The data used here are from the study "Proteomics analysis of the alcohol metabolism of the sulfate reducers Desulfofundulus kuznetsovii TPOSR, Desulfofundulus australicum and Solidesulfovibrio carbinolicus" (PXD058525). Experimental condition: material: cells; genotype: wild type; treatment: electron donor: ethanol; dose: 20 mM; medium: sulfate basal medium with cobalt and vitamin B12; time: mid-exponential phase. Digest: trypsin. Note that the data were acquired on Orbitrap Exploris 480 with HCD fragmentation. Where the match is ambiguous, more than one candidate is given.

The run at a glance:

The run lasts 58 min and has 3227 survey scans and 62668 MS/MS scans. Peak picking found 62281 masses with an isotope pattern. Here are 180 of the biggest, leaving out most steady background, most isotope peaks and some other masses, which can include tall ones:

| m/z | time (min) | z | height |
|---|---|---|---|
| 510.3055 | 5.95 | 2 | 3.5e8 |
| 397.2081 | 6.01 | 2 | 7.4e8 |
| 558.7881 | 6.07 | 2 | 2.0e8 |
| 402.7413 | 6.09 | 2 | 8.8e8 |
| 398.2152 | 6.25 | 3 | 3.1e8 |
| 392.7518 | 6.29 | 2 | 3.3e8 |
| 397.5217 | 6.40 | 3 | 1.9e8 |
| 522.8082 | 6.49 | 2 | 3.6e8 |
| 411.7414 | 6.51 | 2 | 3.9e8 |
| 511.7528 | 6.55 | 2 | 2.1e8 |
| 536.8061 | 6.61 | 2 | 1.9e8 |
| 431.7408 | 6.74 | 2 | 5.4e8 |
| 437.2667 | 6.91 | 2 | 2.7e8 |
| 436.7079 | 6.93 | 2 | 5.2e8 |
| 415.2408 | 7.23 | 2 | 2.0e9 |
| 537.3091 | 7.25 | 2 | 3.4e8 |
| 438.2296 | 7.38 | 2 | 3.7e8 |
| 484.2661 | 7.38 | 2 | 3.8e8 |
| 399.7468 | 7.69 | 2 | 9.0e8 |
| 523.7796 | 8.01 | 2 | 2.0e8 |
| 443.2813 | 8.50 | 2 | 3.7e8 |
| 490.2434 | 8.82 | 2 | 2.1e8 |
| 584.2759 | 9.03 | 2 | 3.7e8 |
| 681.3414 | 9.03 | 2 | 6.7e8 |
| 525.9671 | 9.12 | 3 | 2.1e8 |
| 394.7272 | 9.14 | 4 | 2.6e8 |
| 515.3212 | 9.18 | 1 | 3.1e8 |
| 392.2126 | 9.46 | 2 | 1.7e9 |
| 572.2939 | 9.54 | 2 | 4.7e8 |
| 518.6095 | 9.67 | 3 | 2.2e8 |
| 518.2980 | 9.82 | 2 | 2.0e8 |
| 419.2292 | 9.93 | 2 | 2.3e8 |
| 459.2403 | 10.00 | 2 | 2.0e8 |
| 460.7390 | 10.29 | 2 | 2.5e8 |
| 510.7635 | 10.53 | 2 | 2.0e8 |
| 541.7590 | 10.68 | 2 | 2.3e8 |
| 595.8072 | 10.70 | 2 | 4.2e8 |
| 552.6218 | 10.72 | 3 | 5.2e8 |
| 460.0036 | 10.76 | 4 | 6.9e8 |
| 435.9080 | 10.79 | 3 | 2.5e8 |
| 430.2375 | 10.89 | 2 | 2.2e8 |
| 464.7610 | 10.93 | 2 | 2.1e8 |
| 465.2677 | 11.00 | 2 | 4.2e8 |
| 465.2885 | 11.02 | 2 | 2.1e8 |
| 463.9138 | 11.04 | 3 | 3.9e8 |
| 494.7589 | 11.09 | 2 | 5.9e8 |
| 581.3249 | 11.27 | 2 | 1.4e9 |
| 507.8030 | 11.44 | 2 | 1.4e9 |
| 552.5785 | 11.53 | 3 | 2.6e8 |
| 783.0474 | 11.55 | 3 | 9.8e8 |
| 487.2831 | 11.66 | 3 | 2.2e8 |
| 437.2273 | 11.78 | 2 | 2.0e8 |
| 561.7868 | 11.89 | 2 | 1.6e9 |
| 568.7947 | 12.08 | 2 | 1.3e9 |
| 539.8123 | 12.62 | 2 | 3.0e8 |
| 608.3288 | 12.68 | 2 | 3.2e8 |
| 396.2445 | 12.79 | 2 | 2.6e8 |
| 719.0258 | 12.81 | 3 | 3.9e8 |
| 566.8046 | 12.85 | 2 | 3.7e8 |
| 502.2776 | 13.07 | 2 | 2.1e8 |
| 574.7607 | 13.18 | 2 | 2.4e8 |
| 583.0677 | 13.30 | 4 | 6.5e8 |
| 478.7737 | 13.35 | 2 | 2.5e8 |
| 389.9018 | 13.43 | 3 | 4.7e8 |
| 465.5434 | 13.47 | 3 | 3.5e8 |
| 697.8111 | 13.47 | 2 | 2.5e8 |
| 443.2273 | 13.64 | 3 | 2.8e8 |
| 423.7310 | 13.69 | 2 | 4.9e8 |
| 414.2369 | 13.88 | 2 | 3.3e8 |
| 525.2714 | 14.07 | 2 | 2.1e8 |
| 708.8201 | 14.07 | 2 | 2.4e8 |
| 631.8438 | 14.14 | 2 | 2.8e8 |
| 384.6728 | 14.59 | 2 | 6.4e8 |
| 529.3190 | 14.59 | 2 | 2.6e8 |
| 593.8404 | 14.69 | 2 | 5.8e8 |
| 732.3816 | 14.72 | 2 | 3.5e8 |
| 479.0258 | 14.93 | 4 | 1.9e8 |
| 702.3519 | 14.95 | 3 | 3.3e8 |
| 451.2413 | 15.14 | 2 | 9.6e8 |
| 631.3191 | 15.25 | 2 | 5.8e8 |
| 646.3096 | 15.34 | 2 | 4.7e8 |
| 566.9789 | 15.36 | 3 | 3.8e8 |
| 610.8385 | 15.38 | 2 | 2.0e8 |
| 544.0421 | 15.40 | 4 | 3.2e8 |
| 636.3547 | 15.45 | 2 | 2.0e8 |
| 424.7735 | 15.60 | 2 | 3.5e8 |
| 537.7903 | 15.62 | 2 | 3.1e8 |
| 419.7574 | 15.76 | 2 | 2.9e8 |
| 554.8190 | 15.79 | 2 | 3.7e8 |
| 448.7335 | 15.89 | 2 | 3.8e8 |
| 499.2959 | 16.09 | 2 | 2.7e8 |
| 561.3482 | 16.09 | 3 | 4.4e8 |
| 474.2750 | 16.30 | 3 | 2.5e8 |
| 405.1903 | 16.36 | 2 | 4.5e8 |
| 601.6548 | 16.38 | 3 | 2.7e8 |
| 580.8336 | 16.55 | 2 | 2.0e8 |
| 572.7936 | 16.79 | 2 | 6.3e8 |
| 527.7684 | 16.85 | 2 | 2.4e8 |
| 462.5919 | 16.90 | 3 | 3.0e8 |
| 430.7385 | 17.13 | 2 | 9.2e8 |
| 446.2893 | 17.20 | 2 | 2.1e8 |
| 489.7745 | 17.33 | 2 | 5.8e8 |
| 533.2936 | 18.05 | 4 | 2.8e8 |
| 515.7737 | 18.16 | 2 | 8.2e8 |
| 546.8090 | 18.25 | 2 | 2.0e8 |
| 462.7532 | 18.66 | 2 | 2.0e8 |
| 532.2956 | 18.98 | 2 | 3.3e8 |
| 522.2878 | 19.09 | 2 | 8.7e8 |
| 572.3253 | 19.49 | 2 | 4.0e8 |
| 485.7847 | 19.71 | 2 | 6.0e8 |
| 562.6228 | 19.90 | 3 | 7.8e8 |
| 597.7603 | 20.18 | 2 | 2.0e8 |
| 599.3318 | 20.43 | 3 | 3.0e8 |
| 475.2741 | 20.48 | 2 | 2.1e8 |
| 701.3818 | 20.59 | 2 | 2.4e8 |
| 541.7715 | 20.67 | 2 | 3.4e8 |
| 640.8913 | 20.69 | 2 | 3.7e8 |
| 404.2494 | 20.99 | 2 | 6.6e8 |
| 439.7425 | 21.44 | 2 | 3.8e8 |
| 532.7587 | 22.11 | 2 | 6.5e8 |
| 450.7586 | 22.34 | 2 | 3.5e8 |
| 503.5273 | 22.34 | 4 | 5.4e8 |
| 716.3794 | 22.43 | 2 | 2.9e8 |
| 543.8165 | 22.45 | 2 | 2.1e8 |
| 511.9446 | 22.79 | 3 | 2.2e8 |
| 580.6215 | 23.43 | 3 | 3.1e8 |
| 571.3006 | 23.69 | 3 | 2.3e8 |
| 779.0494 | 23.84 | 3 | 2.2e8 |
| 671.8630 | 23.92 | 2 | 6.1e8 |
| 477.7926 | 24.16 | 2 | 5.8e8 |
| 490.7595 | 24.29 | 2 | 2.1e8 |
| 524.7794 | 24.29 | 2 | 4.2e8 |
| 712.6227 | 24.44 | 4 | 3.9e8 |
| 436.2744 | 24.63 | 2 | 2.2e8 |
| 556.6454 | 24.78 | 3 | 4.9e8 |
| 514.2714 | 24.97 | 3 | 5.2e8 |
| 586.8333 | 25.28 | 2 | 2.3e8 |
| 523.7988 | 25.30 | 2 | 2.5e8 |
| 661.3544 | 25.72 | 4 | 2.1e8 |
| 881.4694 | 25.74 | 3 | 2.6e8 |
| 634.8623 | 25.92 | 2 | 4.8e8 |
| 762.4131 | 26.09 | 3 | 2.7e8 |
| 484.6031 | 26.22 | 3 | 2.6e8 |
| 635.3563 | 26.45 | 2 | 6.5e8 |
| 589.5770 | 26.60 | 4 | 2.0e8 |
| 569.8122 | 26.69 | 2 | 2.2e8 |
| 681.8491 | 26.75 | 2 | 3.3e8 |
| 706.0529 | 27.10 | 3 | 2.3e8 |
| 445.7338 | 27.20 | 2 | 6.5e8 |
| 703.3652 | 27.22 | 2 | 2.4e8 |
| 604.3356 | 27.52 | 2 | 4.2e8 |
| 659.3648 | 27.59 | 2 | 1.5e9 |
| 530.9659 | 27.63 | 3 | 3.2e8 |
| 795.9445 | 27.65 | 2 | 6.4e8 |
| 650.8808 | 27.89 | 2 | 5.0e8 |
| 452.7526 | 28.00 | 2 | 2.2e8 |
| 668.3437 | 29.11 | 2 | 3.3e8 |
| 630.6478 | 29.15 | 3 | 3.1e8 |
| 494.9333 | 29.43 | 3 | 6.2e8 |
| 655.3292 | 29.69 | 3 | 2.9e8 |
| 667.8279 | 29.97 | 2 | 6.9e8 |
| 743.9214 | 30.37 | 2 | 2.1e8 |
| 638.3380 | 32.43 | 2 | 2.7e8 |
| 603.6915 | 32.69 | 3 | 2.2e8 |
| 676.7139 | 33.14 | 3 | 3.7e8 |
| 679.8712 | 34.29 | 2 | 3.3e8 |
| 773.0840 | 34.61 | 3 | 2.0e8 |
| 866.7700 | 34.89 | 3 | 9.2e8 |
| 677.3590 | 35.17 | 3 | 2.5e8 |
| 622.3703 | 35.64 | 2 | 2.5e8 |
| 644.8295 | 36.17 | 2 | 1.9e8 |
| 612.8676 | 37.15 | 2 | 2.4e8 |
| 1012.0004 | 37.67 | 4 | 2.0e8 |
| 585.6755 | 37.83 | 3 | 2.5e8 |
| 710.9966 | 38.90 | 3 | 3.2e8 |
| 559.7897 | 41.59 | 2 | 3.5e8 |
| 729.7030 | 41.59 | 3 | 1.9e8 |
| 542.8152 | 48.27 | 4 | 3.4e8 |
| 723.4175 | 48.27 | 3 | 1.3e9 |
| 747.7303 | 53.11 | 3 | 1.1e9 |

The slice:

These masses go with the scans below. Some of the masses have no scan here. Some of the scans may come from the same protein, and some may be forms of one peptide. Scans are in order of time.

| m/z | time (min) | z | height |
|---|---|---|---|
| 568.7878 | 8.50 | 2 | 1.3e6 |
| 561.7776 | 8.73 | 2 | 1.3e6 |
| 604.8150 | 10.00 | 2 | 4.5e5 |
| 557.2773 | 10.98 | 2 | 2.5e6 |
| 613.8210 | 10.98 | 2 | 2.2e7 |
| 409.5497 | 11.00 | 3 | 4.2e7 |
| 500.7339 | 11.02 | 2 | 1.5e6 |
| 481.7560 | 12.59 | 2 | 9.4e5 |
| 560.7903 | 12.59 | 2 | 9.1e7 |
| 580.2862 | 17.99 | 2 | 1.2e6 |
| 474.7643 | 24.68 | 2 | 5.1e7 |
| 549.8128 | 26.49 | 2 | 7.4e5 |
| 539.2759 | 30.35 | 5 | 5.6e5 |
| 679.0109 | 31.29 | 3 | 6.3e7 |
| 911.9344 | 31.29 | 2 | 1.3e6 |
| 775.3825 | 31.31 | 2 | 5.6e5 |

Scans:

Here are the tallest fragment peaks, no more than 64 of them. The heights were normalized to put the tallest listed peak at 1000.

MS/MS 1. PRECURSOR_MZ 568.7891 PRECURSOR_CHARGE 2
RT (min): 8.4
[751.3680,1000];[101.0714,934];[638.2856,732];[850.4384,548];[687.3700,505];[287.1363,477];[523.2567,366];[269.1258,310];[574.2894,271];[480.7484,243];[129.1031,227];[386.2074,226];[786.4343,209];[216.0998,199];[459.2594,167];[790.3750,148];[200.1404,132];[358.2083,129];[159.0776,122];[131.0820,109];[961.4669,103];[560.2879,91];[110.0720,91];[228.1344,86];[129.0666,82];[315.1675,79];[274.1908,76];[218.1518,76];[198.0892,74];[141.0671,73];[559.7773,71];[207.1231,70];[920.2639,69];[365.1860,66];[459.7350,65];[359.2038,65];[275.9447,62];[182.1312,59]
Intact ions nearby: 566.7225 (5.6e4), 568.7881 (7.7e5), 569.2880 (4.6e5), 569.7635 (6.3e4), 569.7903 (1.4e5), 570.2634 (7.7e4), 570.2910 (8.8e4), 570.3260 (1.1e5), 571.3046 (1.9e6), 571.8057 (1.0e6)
Assigned peaks: [(101.0714, "imm Q"), (129.1031, "y1-H2O"), (131.0820, "a2"), (141.0671, "b2-H2O"), (159.0776, "b2"), (198.0892, "SQ-H2O internal"), (200.1404, "y2-H2O"), (216.0998, "SQ internal"), (218.1518, "y2"), (228.1344, "QV internal"), (269.1258, "b3-H2O"), (287.1363, "b3"), (315.1675, "SQV internal"), (358.2083, "a4"), (365.1860, "y3"), (386.2074, "b4"), (459.2594, "y5-CH4SO"), (480.7484, "y9-H2O++"), (523.2567, "y5"), (559.7773, "parent-H2O++"), (574.2894, "y6-CH4SO"), (638.2856, "y6"), (687.3700, "y7-CH4SO"), (751.3680, "y7"), (786.4343, "y8-CH4SO"), (850.4384, "y8"), (961.4669, "y9-NH3")]
Proposed sequence: ASQVIDGTM[Oxidation]AK
Est. probability: 0.99
Competing matches: none in contention

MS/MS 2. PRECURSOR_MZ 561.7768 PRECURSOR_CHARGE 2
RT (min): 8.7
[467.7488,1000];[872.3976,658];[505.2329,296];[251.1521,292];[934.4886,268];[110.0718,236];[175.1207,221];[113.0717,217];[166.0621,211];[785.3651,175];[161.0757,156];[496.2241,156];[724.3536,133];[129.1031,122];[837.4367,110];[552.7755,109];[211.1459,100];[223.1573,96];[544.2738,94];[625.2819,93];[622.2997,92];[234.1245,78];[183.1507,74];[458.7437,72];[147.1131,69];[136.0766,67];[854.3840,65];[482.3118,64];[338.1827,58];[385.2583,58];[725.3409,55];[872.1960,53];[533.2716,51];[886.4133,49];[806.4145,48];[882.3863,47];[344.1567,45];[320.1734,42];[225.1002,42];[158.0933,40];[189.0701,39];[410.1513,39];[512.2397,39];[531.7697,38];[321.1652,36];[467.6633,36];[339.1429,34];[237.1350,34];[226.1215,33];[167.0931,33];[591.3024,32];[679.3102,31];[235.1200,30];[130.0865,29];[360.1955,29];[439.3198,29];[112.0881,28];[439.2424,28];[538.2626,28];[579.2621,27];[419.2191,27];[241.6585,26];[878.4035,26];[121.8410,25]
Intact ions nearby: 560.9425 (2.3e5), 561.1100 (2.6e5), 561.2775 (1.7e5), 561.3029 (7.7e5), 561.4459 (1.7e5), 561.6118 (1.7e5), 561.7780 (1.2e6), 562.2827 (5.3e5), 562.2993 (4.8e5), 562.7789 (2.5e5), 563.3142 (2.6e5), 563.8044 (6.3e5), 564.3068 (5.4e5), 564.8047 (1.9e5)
Assigned peaks: [(110.0718, "imm H"), (112.0881, "imm R-NH3"), (136.0766, "imm Y"), (158.0933, "y1-NH3"), (175.1207, "y1"), (223.1573, "a2"), (251.1521, "b2"), (320.1734, "b3-H2O"), (338.1827, "b3"), (496.2241, "y8-H2O++"), (505.2329, "y8++"), (552.7755, "parent-H2O++"), (622.2997, "y5"), (785.3651, "y6"), (854.3840, "y7-H2O"), (872.3976, "y7")]
Proposed sequence: IHSYTMSQR
Est. probability: 0.99
Competing matches: none in contention

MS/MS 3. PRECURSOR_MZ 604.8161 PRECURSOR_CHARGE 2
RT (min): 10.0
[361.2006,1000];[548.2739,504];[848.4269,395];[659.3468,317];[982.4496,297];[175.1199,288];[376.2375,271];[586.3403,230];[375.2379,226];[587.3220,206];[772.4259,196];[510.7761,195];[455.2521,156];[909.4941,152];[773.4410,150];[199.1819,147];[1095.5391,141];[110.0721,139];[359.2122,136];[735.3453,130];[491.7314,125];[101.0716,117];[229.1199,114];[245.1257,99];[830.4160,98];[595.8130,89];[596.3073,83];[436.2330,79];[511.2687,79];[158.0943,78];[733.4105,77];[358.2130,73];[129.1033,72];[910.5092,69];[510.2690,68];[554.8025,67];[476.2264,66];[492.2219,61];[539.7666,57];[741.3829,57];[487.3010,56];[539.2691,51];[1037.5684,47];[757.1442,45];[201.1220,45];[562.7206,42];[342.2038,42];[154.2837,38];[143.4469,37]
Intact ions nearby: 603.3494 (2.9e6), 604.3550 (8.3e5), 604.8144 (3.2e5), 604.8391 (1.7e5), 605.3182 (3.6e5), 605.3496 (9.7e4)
Assigned peaks: [(110.0721, "imm H"), (158.0943, "y1-NH3"), (175.1199, "y1"), (199.1819, "a2"), (229.1199, "LD internal"), (342.2038, "b3"), (361.2006, "y2"), (476.2264, "y3"), (491.7314, "y8++"), (539.2691, "y9-H2O++"), (539.7666, "y9-H2O++ 13C"), (548.2739, "y9++"), (595.8130, "parent-H2O++"), (596.3073, "parent-NH3++"), (733.4105, "b7"), (741.3829, "y5"), (830.4160, "b8-H2O"), (848.4269, "b8"), (982.4496, "y8"), (1095.5391, "y9")]
Proposed sequence: ILDGS[Dehydrated]HKDWR
Est. probability: 0.80
Competing matches: ILD[Dehydrated]GSHKDWR 0.10
The fragments leave the site open.

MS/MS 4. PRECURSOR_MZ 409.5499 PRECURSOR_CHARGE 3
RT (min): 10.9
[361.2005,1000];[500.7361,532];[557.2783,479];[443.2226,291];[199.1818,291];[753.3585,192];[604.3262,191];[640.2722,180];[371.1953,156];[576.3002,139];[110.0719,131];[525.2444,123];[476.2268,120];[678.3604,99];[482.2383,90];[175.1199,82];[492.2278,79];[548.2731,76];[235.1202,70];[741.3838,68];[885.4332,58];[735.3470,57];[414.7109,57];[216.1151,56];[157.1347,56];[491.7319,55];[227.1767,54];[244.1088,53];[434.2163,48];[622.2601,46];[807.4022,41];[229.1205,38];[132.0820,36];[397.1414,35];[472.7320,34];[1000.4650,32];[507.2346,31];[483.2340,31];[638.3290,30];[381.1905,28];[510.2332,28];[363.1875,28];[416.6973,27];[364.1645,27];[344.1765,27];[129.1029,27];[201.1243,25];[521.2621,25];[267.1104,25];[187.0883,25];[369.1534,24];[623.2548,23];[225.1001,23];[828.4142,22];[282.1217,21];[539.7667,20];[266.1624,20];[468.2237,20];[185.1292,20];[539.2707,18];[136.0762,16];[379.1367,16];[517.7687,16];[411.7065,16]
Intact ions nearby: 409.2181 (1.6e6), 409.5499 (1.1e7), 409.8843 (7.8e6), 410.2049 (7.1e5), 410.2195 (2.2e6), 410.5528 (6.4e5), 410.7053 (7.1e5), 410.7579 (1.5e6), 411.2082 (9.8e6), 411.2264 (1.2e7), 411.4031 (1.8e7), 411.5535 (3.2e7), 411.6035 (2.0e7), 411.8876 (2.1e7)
Assigned peaks: [(110.0719, "imm H"), (175.1199, "y1"), (199.1818, "a2"), (201.1243, "LD-CO internal"), (225.1001, "SH internal"), (227.1767, "b2"), (229.1205, "LD internal"), (266.1624, "HK internal"), (282.1217, "GSH internal"), (344.1765, "y2-NH3"), (361.2005, "y2"), (371.1953, "y5++"), (381.1905, "HKD internal"), (414.7109, "y6++"), (434.2163, "y7-H2O++"), (443.2226, "y7++"), (468.2237, "SHKD internal"), (476.2268, "y3"), (491.7319, "y8-H2O++"), (492.2278, "y8-NH3++"), (500.7361, "y8++"), (548.2731, "y9-H2O++"), (557.2783, "y9++"), (604.3262, "y4"), (741.3838, "y5"), (828.4142, "y6"), (885.4332, "y7"), (1000.4650, "y8")]
Proposed sequence: ILDGSHKDWR
Est. probability: 0.99
Competing matches: none in contention

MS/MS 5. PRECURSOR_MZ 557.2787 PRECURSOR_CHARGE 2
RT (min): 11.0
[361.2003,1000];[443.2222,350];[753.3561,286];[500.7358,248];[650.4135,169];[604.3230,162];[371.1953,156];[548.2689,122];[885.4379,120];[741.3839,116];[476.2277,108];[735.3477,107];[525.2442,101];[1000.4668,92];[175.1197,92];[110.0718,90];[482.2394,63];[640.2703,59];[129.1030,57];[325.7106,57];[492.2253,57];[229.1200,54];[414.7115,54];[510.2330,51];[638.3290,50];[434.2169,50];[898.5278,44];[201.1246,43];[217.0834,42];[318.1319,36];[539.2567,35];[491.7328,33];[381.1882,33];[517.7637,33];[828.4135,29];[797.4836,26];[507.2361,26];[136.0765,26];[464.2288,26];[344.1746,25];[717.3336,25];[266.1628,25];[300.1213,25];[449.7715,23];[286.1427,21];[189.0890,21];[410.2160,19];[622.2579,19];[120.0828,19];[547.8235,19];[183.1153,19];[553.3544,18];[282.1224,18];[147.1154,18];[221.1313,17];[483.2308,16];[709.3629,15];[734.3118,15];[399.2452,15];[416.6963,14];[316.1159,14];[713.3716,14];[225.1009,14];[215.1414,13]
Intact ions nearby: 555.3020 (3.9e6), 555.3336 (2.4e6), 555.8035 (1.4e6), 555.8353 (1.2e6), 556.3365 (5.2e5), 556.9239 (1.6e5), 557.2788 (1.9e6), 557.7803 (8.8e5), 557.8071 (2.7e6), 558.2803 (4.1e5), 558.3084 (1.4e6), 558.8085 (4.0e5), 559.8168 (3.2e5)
Against scan 4, the neutral mass is about 113.09 Da lighter. The two peak together, so the shorter may have broken off the longer in the ion source. The peaks in common include that scan's y5, y5++, y6, y6++, y7, y7++, y8 and y8++.
Assigned peaks: [(110.0718, "imm H"), (175.1197, "y1"), (201.1246, "a2"), (225.1009, "SH internal"), (229.1200, "b2"), (266.1628, "HK internal"), (282.1224, "GSH internal"), (286.1427, "b3"), (344.1746, "y2-NH3"), (361.2003, "y2"), (371.1953, "y5++"), (381.1882, "HKD internal"), (410.2160, "GSHK internal"), (414.7115, "y6++"), (434.2169, "y7-H2O++"), (443.2222, "y7++"), (476.2277, "y3"), (482.2394, "a5"), (491.7328, "y8-H2O++"), (492.2253, "b5-H2O"), (500.7358, "y8++"), (510.2330, "b5"), (548.2689, "parent-H2O++"), (604.3230, "y4"), (638.3290, "b6"), (735.3477, "b7-H2O"), (741.3839, "y5"), (753.3561, "b7"), (828.4135, "y6"), (885.4379, "y7"), (1000.4668, "y8")]
Proposed sequence: LDGSHKDWR
Est. probability: 0.99
Competing matches: none in contention

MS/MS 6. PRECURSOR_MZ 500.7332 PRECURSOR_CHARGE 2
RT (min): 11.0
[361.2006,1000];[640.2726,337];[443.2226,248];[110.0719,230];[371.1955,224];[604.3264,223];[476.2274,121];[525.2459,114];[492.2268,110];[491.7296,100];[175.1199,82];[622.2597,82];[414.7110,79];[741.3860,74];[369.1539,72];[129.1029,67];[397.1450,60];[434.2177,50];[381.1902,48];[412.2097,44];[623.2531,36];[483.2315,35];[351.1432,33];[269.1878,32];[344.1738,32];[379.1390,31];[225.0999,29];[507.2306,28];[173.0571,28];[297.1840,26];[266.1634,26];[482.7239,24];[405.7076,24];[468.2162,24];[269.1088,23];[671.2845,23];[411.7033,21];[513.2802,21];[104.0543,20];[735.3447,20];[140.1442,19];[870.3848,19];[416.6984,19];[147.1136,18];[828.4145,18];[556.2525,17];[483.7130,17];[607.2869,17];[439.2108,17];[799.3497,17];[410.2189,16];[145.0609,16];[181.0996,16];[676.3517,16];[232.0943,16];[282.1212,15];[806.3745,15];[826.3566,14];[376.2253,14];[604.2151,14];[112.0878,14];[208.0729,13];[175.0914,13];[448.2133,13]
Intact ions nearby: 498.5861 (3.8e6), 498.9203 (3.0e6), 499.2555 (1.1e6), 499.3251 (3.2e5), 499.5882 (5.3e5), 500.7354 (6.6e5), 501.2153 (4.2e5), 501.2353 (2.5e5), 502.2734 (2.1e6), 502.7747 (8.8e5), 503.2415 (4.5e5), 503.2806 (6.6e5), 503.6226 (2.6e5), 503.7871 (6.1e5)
Relative to scan 5, the neutral mass is about 113.09 Da lighter. Recurring here: that scan's y2, y3, y4, y5, y5++, y6, y6++ and y7++. Shifted by that mass: that scan's b3 to 173.0571 (b2 here), b5 to 397.1450 (b4 here), b6 to 525.2459 (b5 here), b7 to 640.2726 (b6 here).
Assigned peaks: [(110.0719, "imm H"), (112.0878, "imm R-NH3"), (145.0609, "a2"), (173.0571, "b2"), (175.1199, "y1"), (225.0999, "SH internal"), (232.0943, "a3"), (266.1634, "HK internal"), (282.1212, "GSH internal"), (344.1738, "y2-NH3"), (361.2006, "y2"), (369.1539, "a4"), (371.1955, "y5++"), (379.1390, "b4-H2O"), (381.1902, "HKD internal"), (397.1450, "b4"), (405.7076, "y6-H2O++"), (410.2189, "GSHK internal"), (414.7110, "y6++"), (434.2177, "y7-H2O++"), (443.2226, "y7++"), (476.2274, "y3"), (491.7296, "parent-H2O++"), (492.2268, "parent-NH3++"), (507.2306, "b5-H2O"), (525.2459, "b5"), (604.3264, "y4"), (622.2597, "b6-H2O"), (623.2531, "b6-NH3"), (640.2726, "b6"), (741.3860, "y5"), (826.3566, "b7"), (828.4145, "y6")]
Proposed sequence: DGSHKDWR
Est. probability: 0.90
Competing matches: none in contention

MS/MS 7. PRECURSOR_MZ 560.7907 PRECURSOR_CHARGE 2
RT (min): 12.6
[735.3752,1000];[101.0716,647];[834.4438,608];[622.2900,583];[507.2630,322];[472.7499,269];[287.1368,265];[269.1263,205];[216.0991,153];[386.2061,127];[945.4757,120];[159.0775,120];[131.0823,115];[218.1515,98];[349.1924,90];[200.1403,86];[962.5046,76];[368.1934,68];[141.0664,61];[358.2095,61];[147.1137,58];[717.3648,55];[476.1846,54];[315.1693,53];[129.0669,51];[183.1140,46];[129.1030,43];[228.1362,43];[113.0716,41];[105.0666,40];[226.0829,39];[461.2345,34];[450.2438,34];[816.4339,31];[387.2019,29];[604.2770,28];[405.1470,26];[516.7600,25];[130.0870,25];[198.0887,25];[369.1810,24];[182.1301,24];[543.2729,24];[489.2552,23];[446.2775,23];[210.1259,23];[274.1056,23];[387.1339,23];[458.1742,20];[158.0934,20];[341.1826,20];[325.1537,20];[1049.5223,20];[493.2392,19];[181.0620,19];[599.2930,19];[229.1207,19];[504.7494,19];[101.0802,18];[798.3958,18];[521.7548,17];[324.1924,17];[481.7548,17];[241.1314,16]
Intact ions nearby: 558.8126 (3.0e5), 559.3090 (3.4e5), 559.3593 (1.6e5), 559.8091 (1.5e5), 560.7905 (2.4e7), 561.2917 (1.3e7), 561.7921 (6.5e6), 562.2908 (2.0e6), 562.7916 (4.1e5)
Compared with scan 1, this peptide measures about 16.00 Da lighter. Recurring here: that scan's b2, b3, b4 and y2. Moved by the same mass: scan 1's y3 to 349.1924, y5 to 507.2630, y6 to 622.2900, y7 to 735.3752, y8 to 834.4438.
Assigned peaks: [(101.0716, "imm Q"), (129.1030, "y1-H2O"), (130.0870, "y1-NH3"), (131.0823, "a2"), (141.0664, "b2-H2O"), (147.1137, "y1"), (159.0775, "b2"), (198.0887, "SQ-H2O internal"), (200.1403, "y2-H2O"), (216.0991, "SQ internal"), (218.1515, "y2"), (228.1362, "QV internal"), (229.1207, "ID internal"), (269.1263, "b3-H2O"), (274.1056, "DGT internal"), (287.1368, "b3"), (315.1693, "SQV internal"), (349.1924, "y3"), (358.2095, "a4"), (368.1934, "y7++"), (369.1810, "b4-NH3"), (386.2061, "b4"), (405.1470, "DGTM internal"), (450.2438, "y4"), (472.7499, "y9-H2O++"), (481.7548, "y9++"), (489.2552, "y5-H2O"), (507.2630, "y5"), (516.7600, "y10-NH3++"), (604.2770, "y6-H2O"), (622.2900, "y6"), (717.3648, "y7-H2O"), (735.3752, "y7"), (816.4339, "y8-H2O"), (834.4438, "y8"), (945.4757, "y9-NH3"), (962.5046, "y9")]
Proposed sequence: ASQVIDGTMAK
Est. probability: 0.99
Competing matches: none in contention

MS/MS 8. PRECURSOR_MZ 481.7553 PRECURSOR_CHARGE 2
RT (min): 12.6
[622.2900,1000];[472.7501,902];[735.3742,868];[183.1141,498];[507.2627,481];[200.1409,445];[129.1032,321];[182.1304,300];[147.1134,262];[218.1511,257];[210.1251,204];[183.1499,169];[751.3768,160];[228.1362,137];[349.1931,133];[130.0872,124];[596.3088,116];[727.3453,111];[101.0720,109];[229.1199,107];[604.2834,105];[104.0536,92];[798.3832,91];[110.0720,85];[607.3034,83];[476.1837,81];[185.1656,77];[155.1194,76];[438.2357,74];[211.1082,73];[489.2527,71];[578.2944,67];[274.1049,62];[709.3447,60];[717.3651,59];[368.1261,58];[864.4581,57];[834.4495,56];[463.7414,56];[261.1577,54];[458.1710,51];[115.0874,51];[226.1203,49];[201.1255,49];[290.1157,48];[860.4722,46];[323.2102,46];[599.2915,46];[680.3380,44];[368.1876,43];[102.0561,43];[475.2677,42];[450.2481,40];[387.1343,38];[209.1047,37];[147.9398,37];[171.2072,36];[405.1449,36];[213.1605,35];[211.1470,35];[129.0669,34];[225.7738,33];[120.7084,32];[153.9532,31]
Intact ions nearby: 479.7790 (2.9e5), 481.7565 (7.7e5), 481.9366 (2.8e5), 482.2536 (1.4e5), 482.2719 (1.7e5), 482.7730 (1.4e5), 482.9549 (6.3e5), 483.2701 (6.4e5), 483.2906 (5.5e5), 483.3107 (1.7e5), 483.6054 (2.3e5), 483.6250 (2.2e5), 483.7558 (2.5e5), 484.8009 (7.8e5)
Compared with scan 7, this peptide measures about 158.07 Da lighter. The two peak together, so the shorter may have broken off the longer in the ion source. The peaks in common include that scan's y1, y2, y3, y5, y6, y7, y7++ and y8. Moved by the same mass: scan 7's b4 to 228.1362 (b2 here).
Assigned peaks: [(101.0720, "a1"), (104.0536, "imm M"), (129.1032, "y1-H2O"), (130.0872, "y1-NH3"), (147.1134, "y1"), (185.1656, "VI-CO internal"), (200.1409, "a2"), (201.1255, "y2-NH3"), (210.1251, "b2-H2O"), (211.1082, "b2-NH3"), (213.1605, "VI internal"), (218.1511, "y2"), (228.1362, "b2"), (229.1199, "ID internal"), (274.1049, "DGT internal"), (323.2102, "b3-H2O"), (349.1931, "y3"), (368.1876, "y7++"), (405.1449, "DGTM internal"), (438.2357, "b4-H2O"), (472.7501, "parent-H2O++"), (489.2527, "y5-H2O"), (507.2627, "y5"), (596.3088, "b6-H2O"), (604.2834, "y6-H2O"), (622.2900, "y6"), (717.3651, "y7-H2O"), (727.3453, "b7-H2O"), (735.3742, "y7"), (798.3832, "b8-H2O"), (834.4495, "y8")]
Proposed sequence: QVIDGTMAK
Est. probability: 0.99
Competing matches: none in contention

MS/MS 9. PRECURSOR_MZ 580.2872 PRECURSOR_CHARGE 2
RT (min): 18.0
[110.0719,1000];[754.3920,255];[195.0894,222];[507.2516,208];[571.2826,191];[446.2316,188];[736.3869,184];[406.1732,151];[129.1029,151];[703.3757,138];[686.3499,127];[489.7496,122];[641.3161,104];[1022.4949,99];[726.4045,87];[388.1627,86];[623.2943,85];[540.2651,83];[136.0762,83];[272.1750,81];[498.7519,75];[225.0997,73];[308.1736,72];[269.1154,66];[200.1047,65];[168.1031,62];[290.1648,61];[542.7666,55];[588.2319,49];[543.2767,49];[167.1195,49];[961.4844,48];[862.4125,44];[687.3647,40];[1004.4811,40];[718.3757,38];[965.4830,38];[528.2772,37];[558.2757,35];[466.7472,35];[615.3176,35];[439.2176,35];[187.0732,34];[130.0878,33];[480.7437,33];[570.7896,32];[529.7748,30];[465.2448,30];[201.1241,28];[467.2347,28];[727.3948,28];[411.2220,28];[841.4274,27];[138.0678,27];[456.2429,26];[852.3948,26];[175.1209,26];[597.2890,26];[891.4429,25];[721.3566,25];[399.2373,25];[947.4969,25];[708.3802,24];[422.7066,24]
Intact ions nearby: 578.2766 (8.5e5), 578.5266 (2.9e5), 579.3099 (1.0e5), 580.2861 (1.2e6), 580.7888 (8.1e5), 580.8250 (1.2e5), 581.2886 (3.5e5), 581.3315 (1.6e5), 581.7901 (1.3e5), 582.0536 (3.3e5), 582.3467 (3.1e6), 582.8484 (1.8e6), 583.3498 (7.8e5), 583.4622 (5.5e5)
Assigned peaks: [(110.0719, "imm H"), (136.0762, "imm Y"), (195.0894, "b2"), (225.0997, "HS internal"), (269.1154, "y2"), (290.1648, "b3-H2O"), (308.1736, "b3"), (388.1627, "y3-H2O"), (406.1732, "y3"), (411.2220, "a4"), (439.2176, "b4"), (446.2316, "b8++"), (480.7437, "b9-H2O++"), (489.7496, "b9++"), (540.2651, "b5"), (571.2826, "parent-H2O++"), (623.2943, "b6-H2O"), (641.3161, "b6"), (721.3566, "y6"), (726.4045, "a7"), (736.3869, "b7-H2O"), (754.3920, "b7"), (852.3948, "y7"), (891.4429, "b8"), (965.4830, "y8"), (1004.4811, "y9-H2O"), (1022.4949, "y9")]
Proposed sequence: HGLMTTIHSY
Est. probability: 0.99
Competing matches: none in contention

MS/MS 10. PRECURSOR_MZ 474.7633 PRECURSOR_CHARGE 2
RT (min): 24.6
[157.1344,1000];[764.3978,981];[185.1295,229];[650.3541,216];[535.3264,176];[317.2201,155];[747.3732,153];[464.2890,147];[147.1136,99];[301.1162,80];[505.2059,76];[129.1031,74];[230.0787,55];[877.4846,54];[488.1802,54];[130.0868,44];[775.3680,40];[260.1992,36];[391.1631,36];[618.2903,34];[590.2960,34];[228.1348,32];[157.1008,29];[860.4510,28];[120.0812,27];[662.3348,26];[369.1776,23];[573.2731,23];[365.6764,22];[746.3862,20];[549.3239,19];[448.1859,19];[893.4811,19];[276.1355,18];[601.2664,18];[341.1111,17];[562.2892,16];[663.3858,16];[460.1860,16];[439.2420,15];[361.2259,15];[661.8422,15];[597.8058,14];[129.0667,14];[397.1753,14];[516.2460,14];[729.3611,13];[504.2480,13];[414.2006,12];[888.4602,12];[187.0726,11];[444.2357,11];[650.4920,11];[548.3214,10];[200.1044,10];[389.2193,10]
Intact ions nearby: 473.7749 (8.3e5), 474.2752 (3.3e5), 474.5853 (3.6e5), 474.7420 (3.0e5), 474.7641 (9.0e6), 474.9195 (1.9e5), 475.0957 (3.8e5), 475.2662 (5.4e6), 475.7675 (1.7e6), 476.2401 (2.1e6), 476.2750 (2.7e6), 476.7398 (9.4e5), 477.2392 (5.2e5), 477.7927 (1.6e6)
Assigned peaks: [(120.0812, "imm F"), (129.1031, "y1-H2O"), (130.0868, "y1-NH3"), (147.1136, "y1"), (157.1344, "a2"), (185.1295, "b2"), (187.0726, "DA internal"), (228.1348, "LN internal"), (230.0787, "ND internal"), (260.1992, "y2"), (276.1355, "AFG internal"), (301.1162, "NDA internal"), (317.2201, "y3"), (389.2193, "AFGI internal"), (391.1631, "DAFG internal"), (397.1753, "b4-NH3"), (414.2006, "b4"), (439.2420, "y8++"), (448.1859, "NDAF internal"), (464.2890, "y4"), (535.3264, "y5"), (650.3541, "y6"), (746.3862, "y7-H2O"), (747.3732, "y7-NH3"), (764.3978, "y7"), (860.4510, "y8-NH3"), (877.4846, "y8")]
Proposed sequence: ALNDAFGIK
Est. probability: 0.99
Competing matches: none in contention

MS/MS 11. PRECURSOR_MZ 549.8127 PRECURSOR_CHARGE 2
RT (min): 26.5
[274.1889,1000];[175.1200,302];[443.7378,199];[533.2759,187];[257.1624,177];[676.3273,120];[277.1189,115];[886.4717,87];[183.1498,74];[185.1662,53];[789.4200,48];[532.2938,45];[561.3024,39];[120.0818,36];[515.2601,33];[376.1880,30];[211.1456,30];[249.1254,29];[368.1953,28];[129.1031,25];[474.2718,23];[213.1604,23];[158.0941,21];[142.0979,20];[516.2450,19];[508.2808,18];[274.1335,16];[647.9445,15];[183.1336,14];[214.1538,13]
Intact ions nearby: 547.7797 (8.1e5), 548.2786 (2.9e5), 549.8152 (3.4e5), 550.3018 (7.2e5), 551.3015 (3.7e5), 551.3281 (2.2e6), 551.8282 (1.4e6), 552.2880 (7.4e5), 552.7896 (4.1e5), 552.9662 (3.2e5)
Assigned peaks: [(158.0941, "y1-NH3"), (175.1200, "y1"), (185.1662, "a2"), (213.1604, "b2"), (443.7378, "y8++"), (474.2718, "y4"), (561.3024, "y5"), (676.3273, "y6"), (789.4200, "y7"), (886.4717, "y8")]
Proposed sequence: VLPLDSALDR
Est. probability: 0.99
Competing matches: none in contention

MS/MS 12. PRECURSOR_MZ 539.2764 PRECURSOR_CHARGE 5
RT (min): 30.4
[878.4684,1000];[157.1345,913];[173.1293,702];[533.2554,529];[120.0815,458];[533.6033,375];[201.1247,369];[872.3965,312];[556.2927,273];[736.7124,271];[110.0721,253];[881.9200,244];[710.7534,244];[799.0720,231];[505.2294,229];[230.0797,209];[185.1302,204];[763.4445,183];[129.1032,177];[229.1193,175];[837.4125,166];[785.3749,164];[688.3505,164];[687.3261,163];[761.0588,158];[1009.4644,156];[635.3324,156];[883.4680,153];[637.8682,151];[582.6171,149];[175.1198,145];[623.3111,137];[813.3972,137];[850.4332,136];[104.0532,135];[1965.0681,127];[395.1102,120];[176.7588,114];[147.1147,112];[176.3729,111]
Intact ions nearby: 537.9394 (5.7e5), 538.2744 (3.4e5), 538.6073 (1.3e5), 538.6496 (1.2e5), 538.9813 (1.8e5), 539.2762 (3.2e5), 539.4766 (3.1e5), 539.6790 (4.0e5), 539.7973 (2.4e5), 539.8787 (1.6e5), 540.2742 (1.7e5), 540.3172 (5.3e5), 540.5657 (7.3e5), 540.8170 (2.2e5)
Relative to scan 2, the neutral mass is about 1569.81 Da heavier. The peaks in common include scan 2's y1, y6, y7 and y8++.
Assigned peaks: [(104.0532, "imm M"), (110.0721, "imm H"), (120.0815, "imm F"), (157.1345, "a2"), (175.1198, "y1"), (185.1302, "b2"), (505.2294, "y8++"), (736.7124, "y19+++"), (785.3749, "y6"), (813.3972, "y14++"), (872.3965, "y7"), (881.9200, "y15++"), (1009.4644, "y8")]
Proposed sequence: ALNDAFGIKHGLMTTIHSYTMSQR
Est. probability: 0.90
Competing matches: none in contention

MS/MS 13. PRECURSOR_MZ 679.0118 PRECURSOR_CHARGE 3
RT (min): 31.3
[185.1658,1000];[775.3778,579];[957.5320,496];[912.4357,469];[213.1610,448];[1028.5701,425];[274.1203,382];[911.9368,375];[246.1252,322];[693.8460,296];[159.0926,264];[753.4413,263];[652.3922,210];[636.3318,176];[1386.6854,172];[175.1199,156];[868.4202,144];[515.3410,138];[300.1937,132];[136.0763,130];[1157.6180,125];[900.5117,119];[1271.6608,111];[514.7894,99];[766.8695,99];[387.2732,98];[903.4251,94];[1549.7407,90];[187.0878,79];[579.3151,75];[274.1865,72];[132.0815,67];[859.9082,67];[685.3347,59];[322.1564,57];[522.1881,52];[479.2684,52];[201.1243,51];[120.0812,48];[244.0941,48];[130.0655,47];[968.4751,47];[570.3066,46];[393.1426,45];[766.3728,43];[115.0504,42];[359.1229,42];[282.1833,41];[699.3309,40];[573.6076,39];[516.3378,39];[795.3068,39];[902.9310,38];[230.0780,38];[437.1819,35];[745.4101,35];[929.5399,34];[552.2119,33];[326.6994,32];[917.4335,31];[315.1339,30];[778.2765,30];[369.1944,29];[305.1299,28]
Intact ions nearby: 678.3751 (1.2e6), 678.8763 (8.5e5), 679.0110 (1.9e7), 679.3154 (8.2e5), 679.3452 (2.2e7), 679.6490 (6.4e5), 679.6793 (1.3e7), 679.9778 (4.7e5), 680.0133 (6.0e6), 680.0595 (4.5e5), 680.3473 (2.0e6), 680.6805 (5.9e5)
Assigned peaks: [(120.0812, "imm F"), (136.0763, "imm Y"), (159.0926, "imm W"), (175.1199, "y1"), (185.1658, "a2"), (201.1243, "LS internal"), (213.1610, "b2"), (230.0780, "DN internal"), (244.0941, "NE internal"), (246.1252, "SW-CO internal"), (274.1203, "SW internal"), (274.1865, "y2"), (282.1833, "b3-H2O"), (300.1937, "b3"), (315.1339, "NEA internal"), (326.6994, "y5++"), (359.1229, "DNE internal"), (387.2732, "y3"), (393.1426, "YDN internal"), (437.1819, "SWY internal"), (479.2684, "y8++"), (514.7894, "y9++"), (522.1881, "YDNE internal"), (552.2119, "SWYD internal"), (570.3066, "y10-H2O++"), (579.3151, "y10++"), (636.3318, "y11++"), (652.3922, "y5"), (685.3347, "y12-NH3++"), (693.8460, "y12++"), (753.4413, "y6"), (766.3728, "y13-H2O++"), (766.8695, "y13-NH3++"), (775.3778, "y13++"), (859.9082, "y14-NH3++"), (868.4202, "y14++"), (900.5117, "y7"), (902.9310, "y15-H2O++"), (903.4251, "y15-NH3++"), (911.9368, "y15++"), (912.4357, "y15++ 13C"), (957.5320, "y8"), (968.4751, "y16++"), (1028.5701, "y9"), (1157.6180, "y10"), (1271.6608, "y11"), (1386.6854, "y12"), (1549.7407, "y13")]
Proposed sequence: VLSWYDNEAGFTHQLVR
Est. probability: 0.99
Competing matches: none in contention

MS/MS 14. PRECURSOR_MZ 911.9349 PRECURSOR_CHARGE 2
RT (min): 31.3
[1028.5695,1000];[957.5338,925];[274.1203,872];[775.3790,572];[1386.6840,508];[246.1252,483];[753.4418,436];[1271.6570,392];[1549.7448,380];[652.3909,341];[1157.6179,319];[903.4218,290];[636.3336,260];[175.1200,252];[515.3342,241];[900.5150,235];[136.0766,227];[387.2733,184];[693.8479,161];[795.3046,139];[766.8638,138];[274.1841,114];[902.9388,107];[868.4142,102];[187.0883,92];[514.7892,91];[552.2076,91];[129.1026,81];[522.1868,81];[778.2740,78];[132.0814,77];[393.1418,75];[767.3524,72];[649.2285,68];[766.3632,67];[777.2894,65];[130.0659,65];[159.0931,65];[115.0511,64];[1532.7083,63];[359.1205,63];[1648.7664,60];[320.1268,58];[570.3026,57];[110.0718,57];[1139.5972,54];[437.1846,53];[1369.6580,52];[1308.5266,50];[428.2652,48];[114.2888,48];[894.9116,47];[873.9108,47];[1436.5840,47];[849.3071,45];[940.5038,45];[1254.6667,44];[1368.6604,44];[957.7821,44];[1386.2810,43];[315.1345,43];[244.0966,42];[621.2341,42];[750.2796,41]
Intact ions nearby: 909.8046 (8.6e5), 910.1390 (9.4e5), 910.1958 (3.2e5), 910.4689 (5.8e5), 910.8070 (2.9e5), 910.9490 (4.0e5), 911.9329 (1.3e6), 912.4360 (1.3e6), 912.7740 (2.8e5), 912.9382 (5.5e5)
Relative to scan 13, the neutral mass is about 212.16 Da lighter. The two peak together, so the shorter may have broken off the longer in the ion source. Shared peaks include scan 13's y10, y11, y11++, y12, y12++, y13, y13++ and y14++.
Assigned peaks: [(110.0718, "imm H"), (136.0766, "imm Y"), (159.0931, "imm W"), (175.1200, "y1"), (244.0966, "NE internal"), (246.1252, "a2"), (274.1203, "b2"), (274.1841, "y2"), (315.1345, "NEA internal"), (359.1205, "DNE internal"), (387.2733, "y3"), (393.1418, "YDN internal"), (437.1846, "b3"), (514.7892, "y9++"), (515.3342, "y4"), (522.1868, "YDNE internal"), (552.2076, "b4"), (570.3026, "y10-H2O++"), (636.3336, "y11++"), (649.2285, "b5-NH3"), (652.3909, "y5"), (693.8479, "y12++"), (753.4418, "y6"), (766.3632, "y13-H2O++"), (766.8638, "y13-NH3++"), (775.3790, "y13++"), (777.2894, "b6-H2O"), (778.2740, "b6-NH3"), (795.3046, "b6"), (849.3071, "b7-NH3"), (868.4142, "y14++"), (900.5150, "y7"), (902.9388, "parent-H2O++"), (903.4218, "parent-NH3++"), (940.5038, "y8-NH3"), (957.5338, "y8"), (1028.5695, "y9"), (1139.5972, "y10-H2O"), (1157.6179, "y10"), (1271.6570, "y11"), (1308.5266, "b11"), (1368.6604, "y12-H2O"), (1369.6580, "y12-NH3"), (1386.6840, "y12"), (1436.5840, "b12"), (1532.7083, "y13-NH3"), (1549.7448, "y13"), (1648.7664, "b14")]
Proposed sequence: SWYDNEAGFTHQLVR
Est. probability: 0.99
Competing matches: none in contention

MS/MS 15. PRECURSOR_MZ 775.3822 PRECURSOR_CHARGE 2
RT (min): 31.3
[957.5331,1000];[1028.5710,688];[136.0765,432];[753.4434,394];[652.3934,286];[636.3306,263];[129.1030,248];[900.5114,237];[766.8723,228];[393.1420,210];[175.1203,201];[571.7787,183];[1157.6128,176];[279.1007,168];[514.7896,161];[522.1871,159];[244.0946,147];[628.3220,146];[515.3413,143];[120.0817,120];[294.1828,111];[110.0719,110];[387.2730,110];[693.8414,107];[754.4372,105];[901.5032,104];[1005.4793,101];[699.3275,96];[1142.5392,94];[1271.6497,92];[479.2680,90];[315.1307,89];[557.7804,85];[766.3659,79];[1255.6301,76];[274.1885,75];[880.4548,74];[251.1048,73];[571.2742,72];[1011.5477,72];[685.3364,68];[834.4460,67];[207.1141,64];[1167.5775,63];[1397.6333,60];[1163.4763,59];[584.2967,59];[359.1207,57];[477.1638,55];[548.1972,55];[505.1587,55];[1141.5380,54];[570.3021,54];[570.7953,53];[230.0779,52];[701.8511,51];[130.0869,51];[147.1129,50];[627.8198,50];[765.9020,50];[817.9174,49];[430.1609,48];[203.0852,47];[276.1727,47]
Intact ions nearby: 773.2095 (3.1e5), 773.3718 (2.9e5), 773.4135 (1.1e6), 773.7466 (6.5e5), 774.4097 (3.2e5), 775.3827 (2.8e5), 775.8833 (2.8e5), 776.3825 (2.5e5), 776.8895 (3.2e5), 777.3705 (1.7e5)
Relative to scan 14, this peptide measures about 273.11 Da lighter. The two peak together, so the shorter may have broken off the longer in the ion source. Shared peaks include scan 14's y7, y8, y9, y9++, y10, y11, y11++ and y12++. Moved by the same mass: scan 14's b4 to 279.1007 (b2 here), b6 to 522.1871 (b4 here), b12 to 1163.4763 (b10 here).
Assigned peaks: [(110.0719, "imm H"), (120.0817, "imm F"), (136.0765, "imm Y"), (175.1203, "y1"), (230.0779, "DN internal"), (244.0946, "NE internal"), (251.1048, "a2"), (274.1885, "y2"), (279.1007, "b2"), (315.1307, "NEA internal"), (359.1207, "DNE internal"), (387.2730, "y3"), (393.1420, "b3"), (430.1609, "DNEA internal"), (479.2680, "y8++"), (505.1587, "b4-NH3"), (514.7896, "y9++"), (515.3413, "y4"), (522.1871, "b4"), (570.3021, "y10-H2O++"), (570.7953, "y10-NH3++"), (627.8198, "y11-NH3++"), (636.3306, "y11++"), (652.3934, "y5"), (685.3364, "y12-NH3++"), (693.8414, "y12++"), (753.4434, "y6"), (766.3659, "parent-H2O++"), (766.8723, "parent-NH3++"), (900.5114, "y7"), (957.5331, "y8"), (1011.5477, "y9-NH3"), (1028.5710, "y9"), (1157.6128, "y10"), (1163.4763, "b10"), (1271.6497, "y11")]
Proposed sequence: YDNEAGFTHQLVR
Est. probability: 0.99
Competing matches: none in contention

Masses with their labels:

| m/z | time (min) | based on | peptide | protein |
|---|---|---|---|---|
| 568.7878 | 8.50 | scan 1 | ASQVIDGTM[Oxidation]AK | gap |
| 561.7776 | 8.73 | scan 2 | IHSYTMSQR | gap |
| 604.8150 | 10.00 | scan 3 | ILDGS[Dehydrated]HKDWR (site uncertain) | gap |
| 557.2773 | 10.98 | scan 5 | LDGSHKDWR | gap |
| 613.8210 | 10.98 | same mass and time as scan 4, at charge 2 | ILDGSHKDWR | gap |
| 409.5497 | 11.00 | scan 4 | ILDGSHKDWR | gap |
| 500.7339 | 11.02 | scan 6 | DGSHKDWR | gap |
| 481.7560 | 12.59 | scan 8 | QVIDGTMAK | gap |
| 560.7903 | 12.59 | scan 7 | ASQVIDGTMAK | gap |
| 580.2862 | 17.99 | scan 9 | HGLMTTIHSY | gap |
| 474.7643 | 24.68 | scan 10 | ALNDAFGIK | gap |
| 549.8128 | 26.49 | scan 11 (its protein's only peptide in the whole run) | VLPLDSALDR | GNAT family N-acetyltransferase (A0A4P6HFK7) (rests on one peptide) |
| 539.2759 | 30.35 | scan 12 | ALNDAFGIKHGLMTTIHSYTMSQR | gap |
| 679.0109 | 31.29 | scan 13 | VLSWYDNEAGFTHQLVR | gap |
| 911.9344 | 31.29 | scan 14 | SWYDNEAGFTHQLVR | gap |
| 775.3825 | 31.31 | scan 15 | YDNEAGFTHQLVR | gap |

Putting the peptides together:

- Scans 1, 2, 3, 4, 5, 6, 7, 8, 9, 10, 12, 13, 14 and 15: 12 peptides of Glyceraldehyde-3-phosphate dehydrogenase (gap, A0A4P6HKA0, Solidesulfovibrio carbinolicus). These scans cover residues 161-194 and 292-319 of its 327 residues.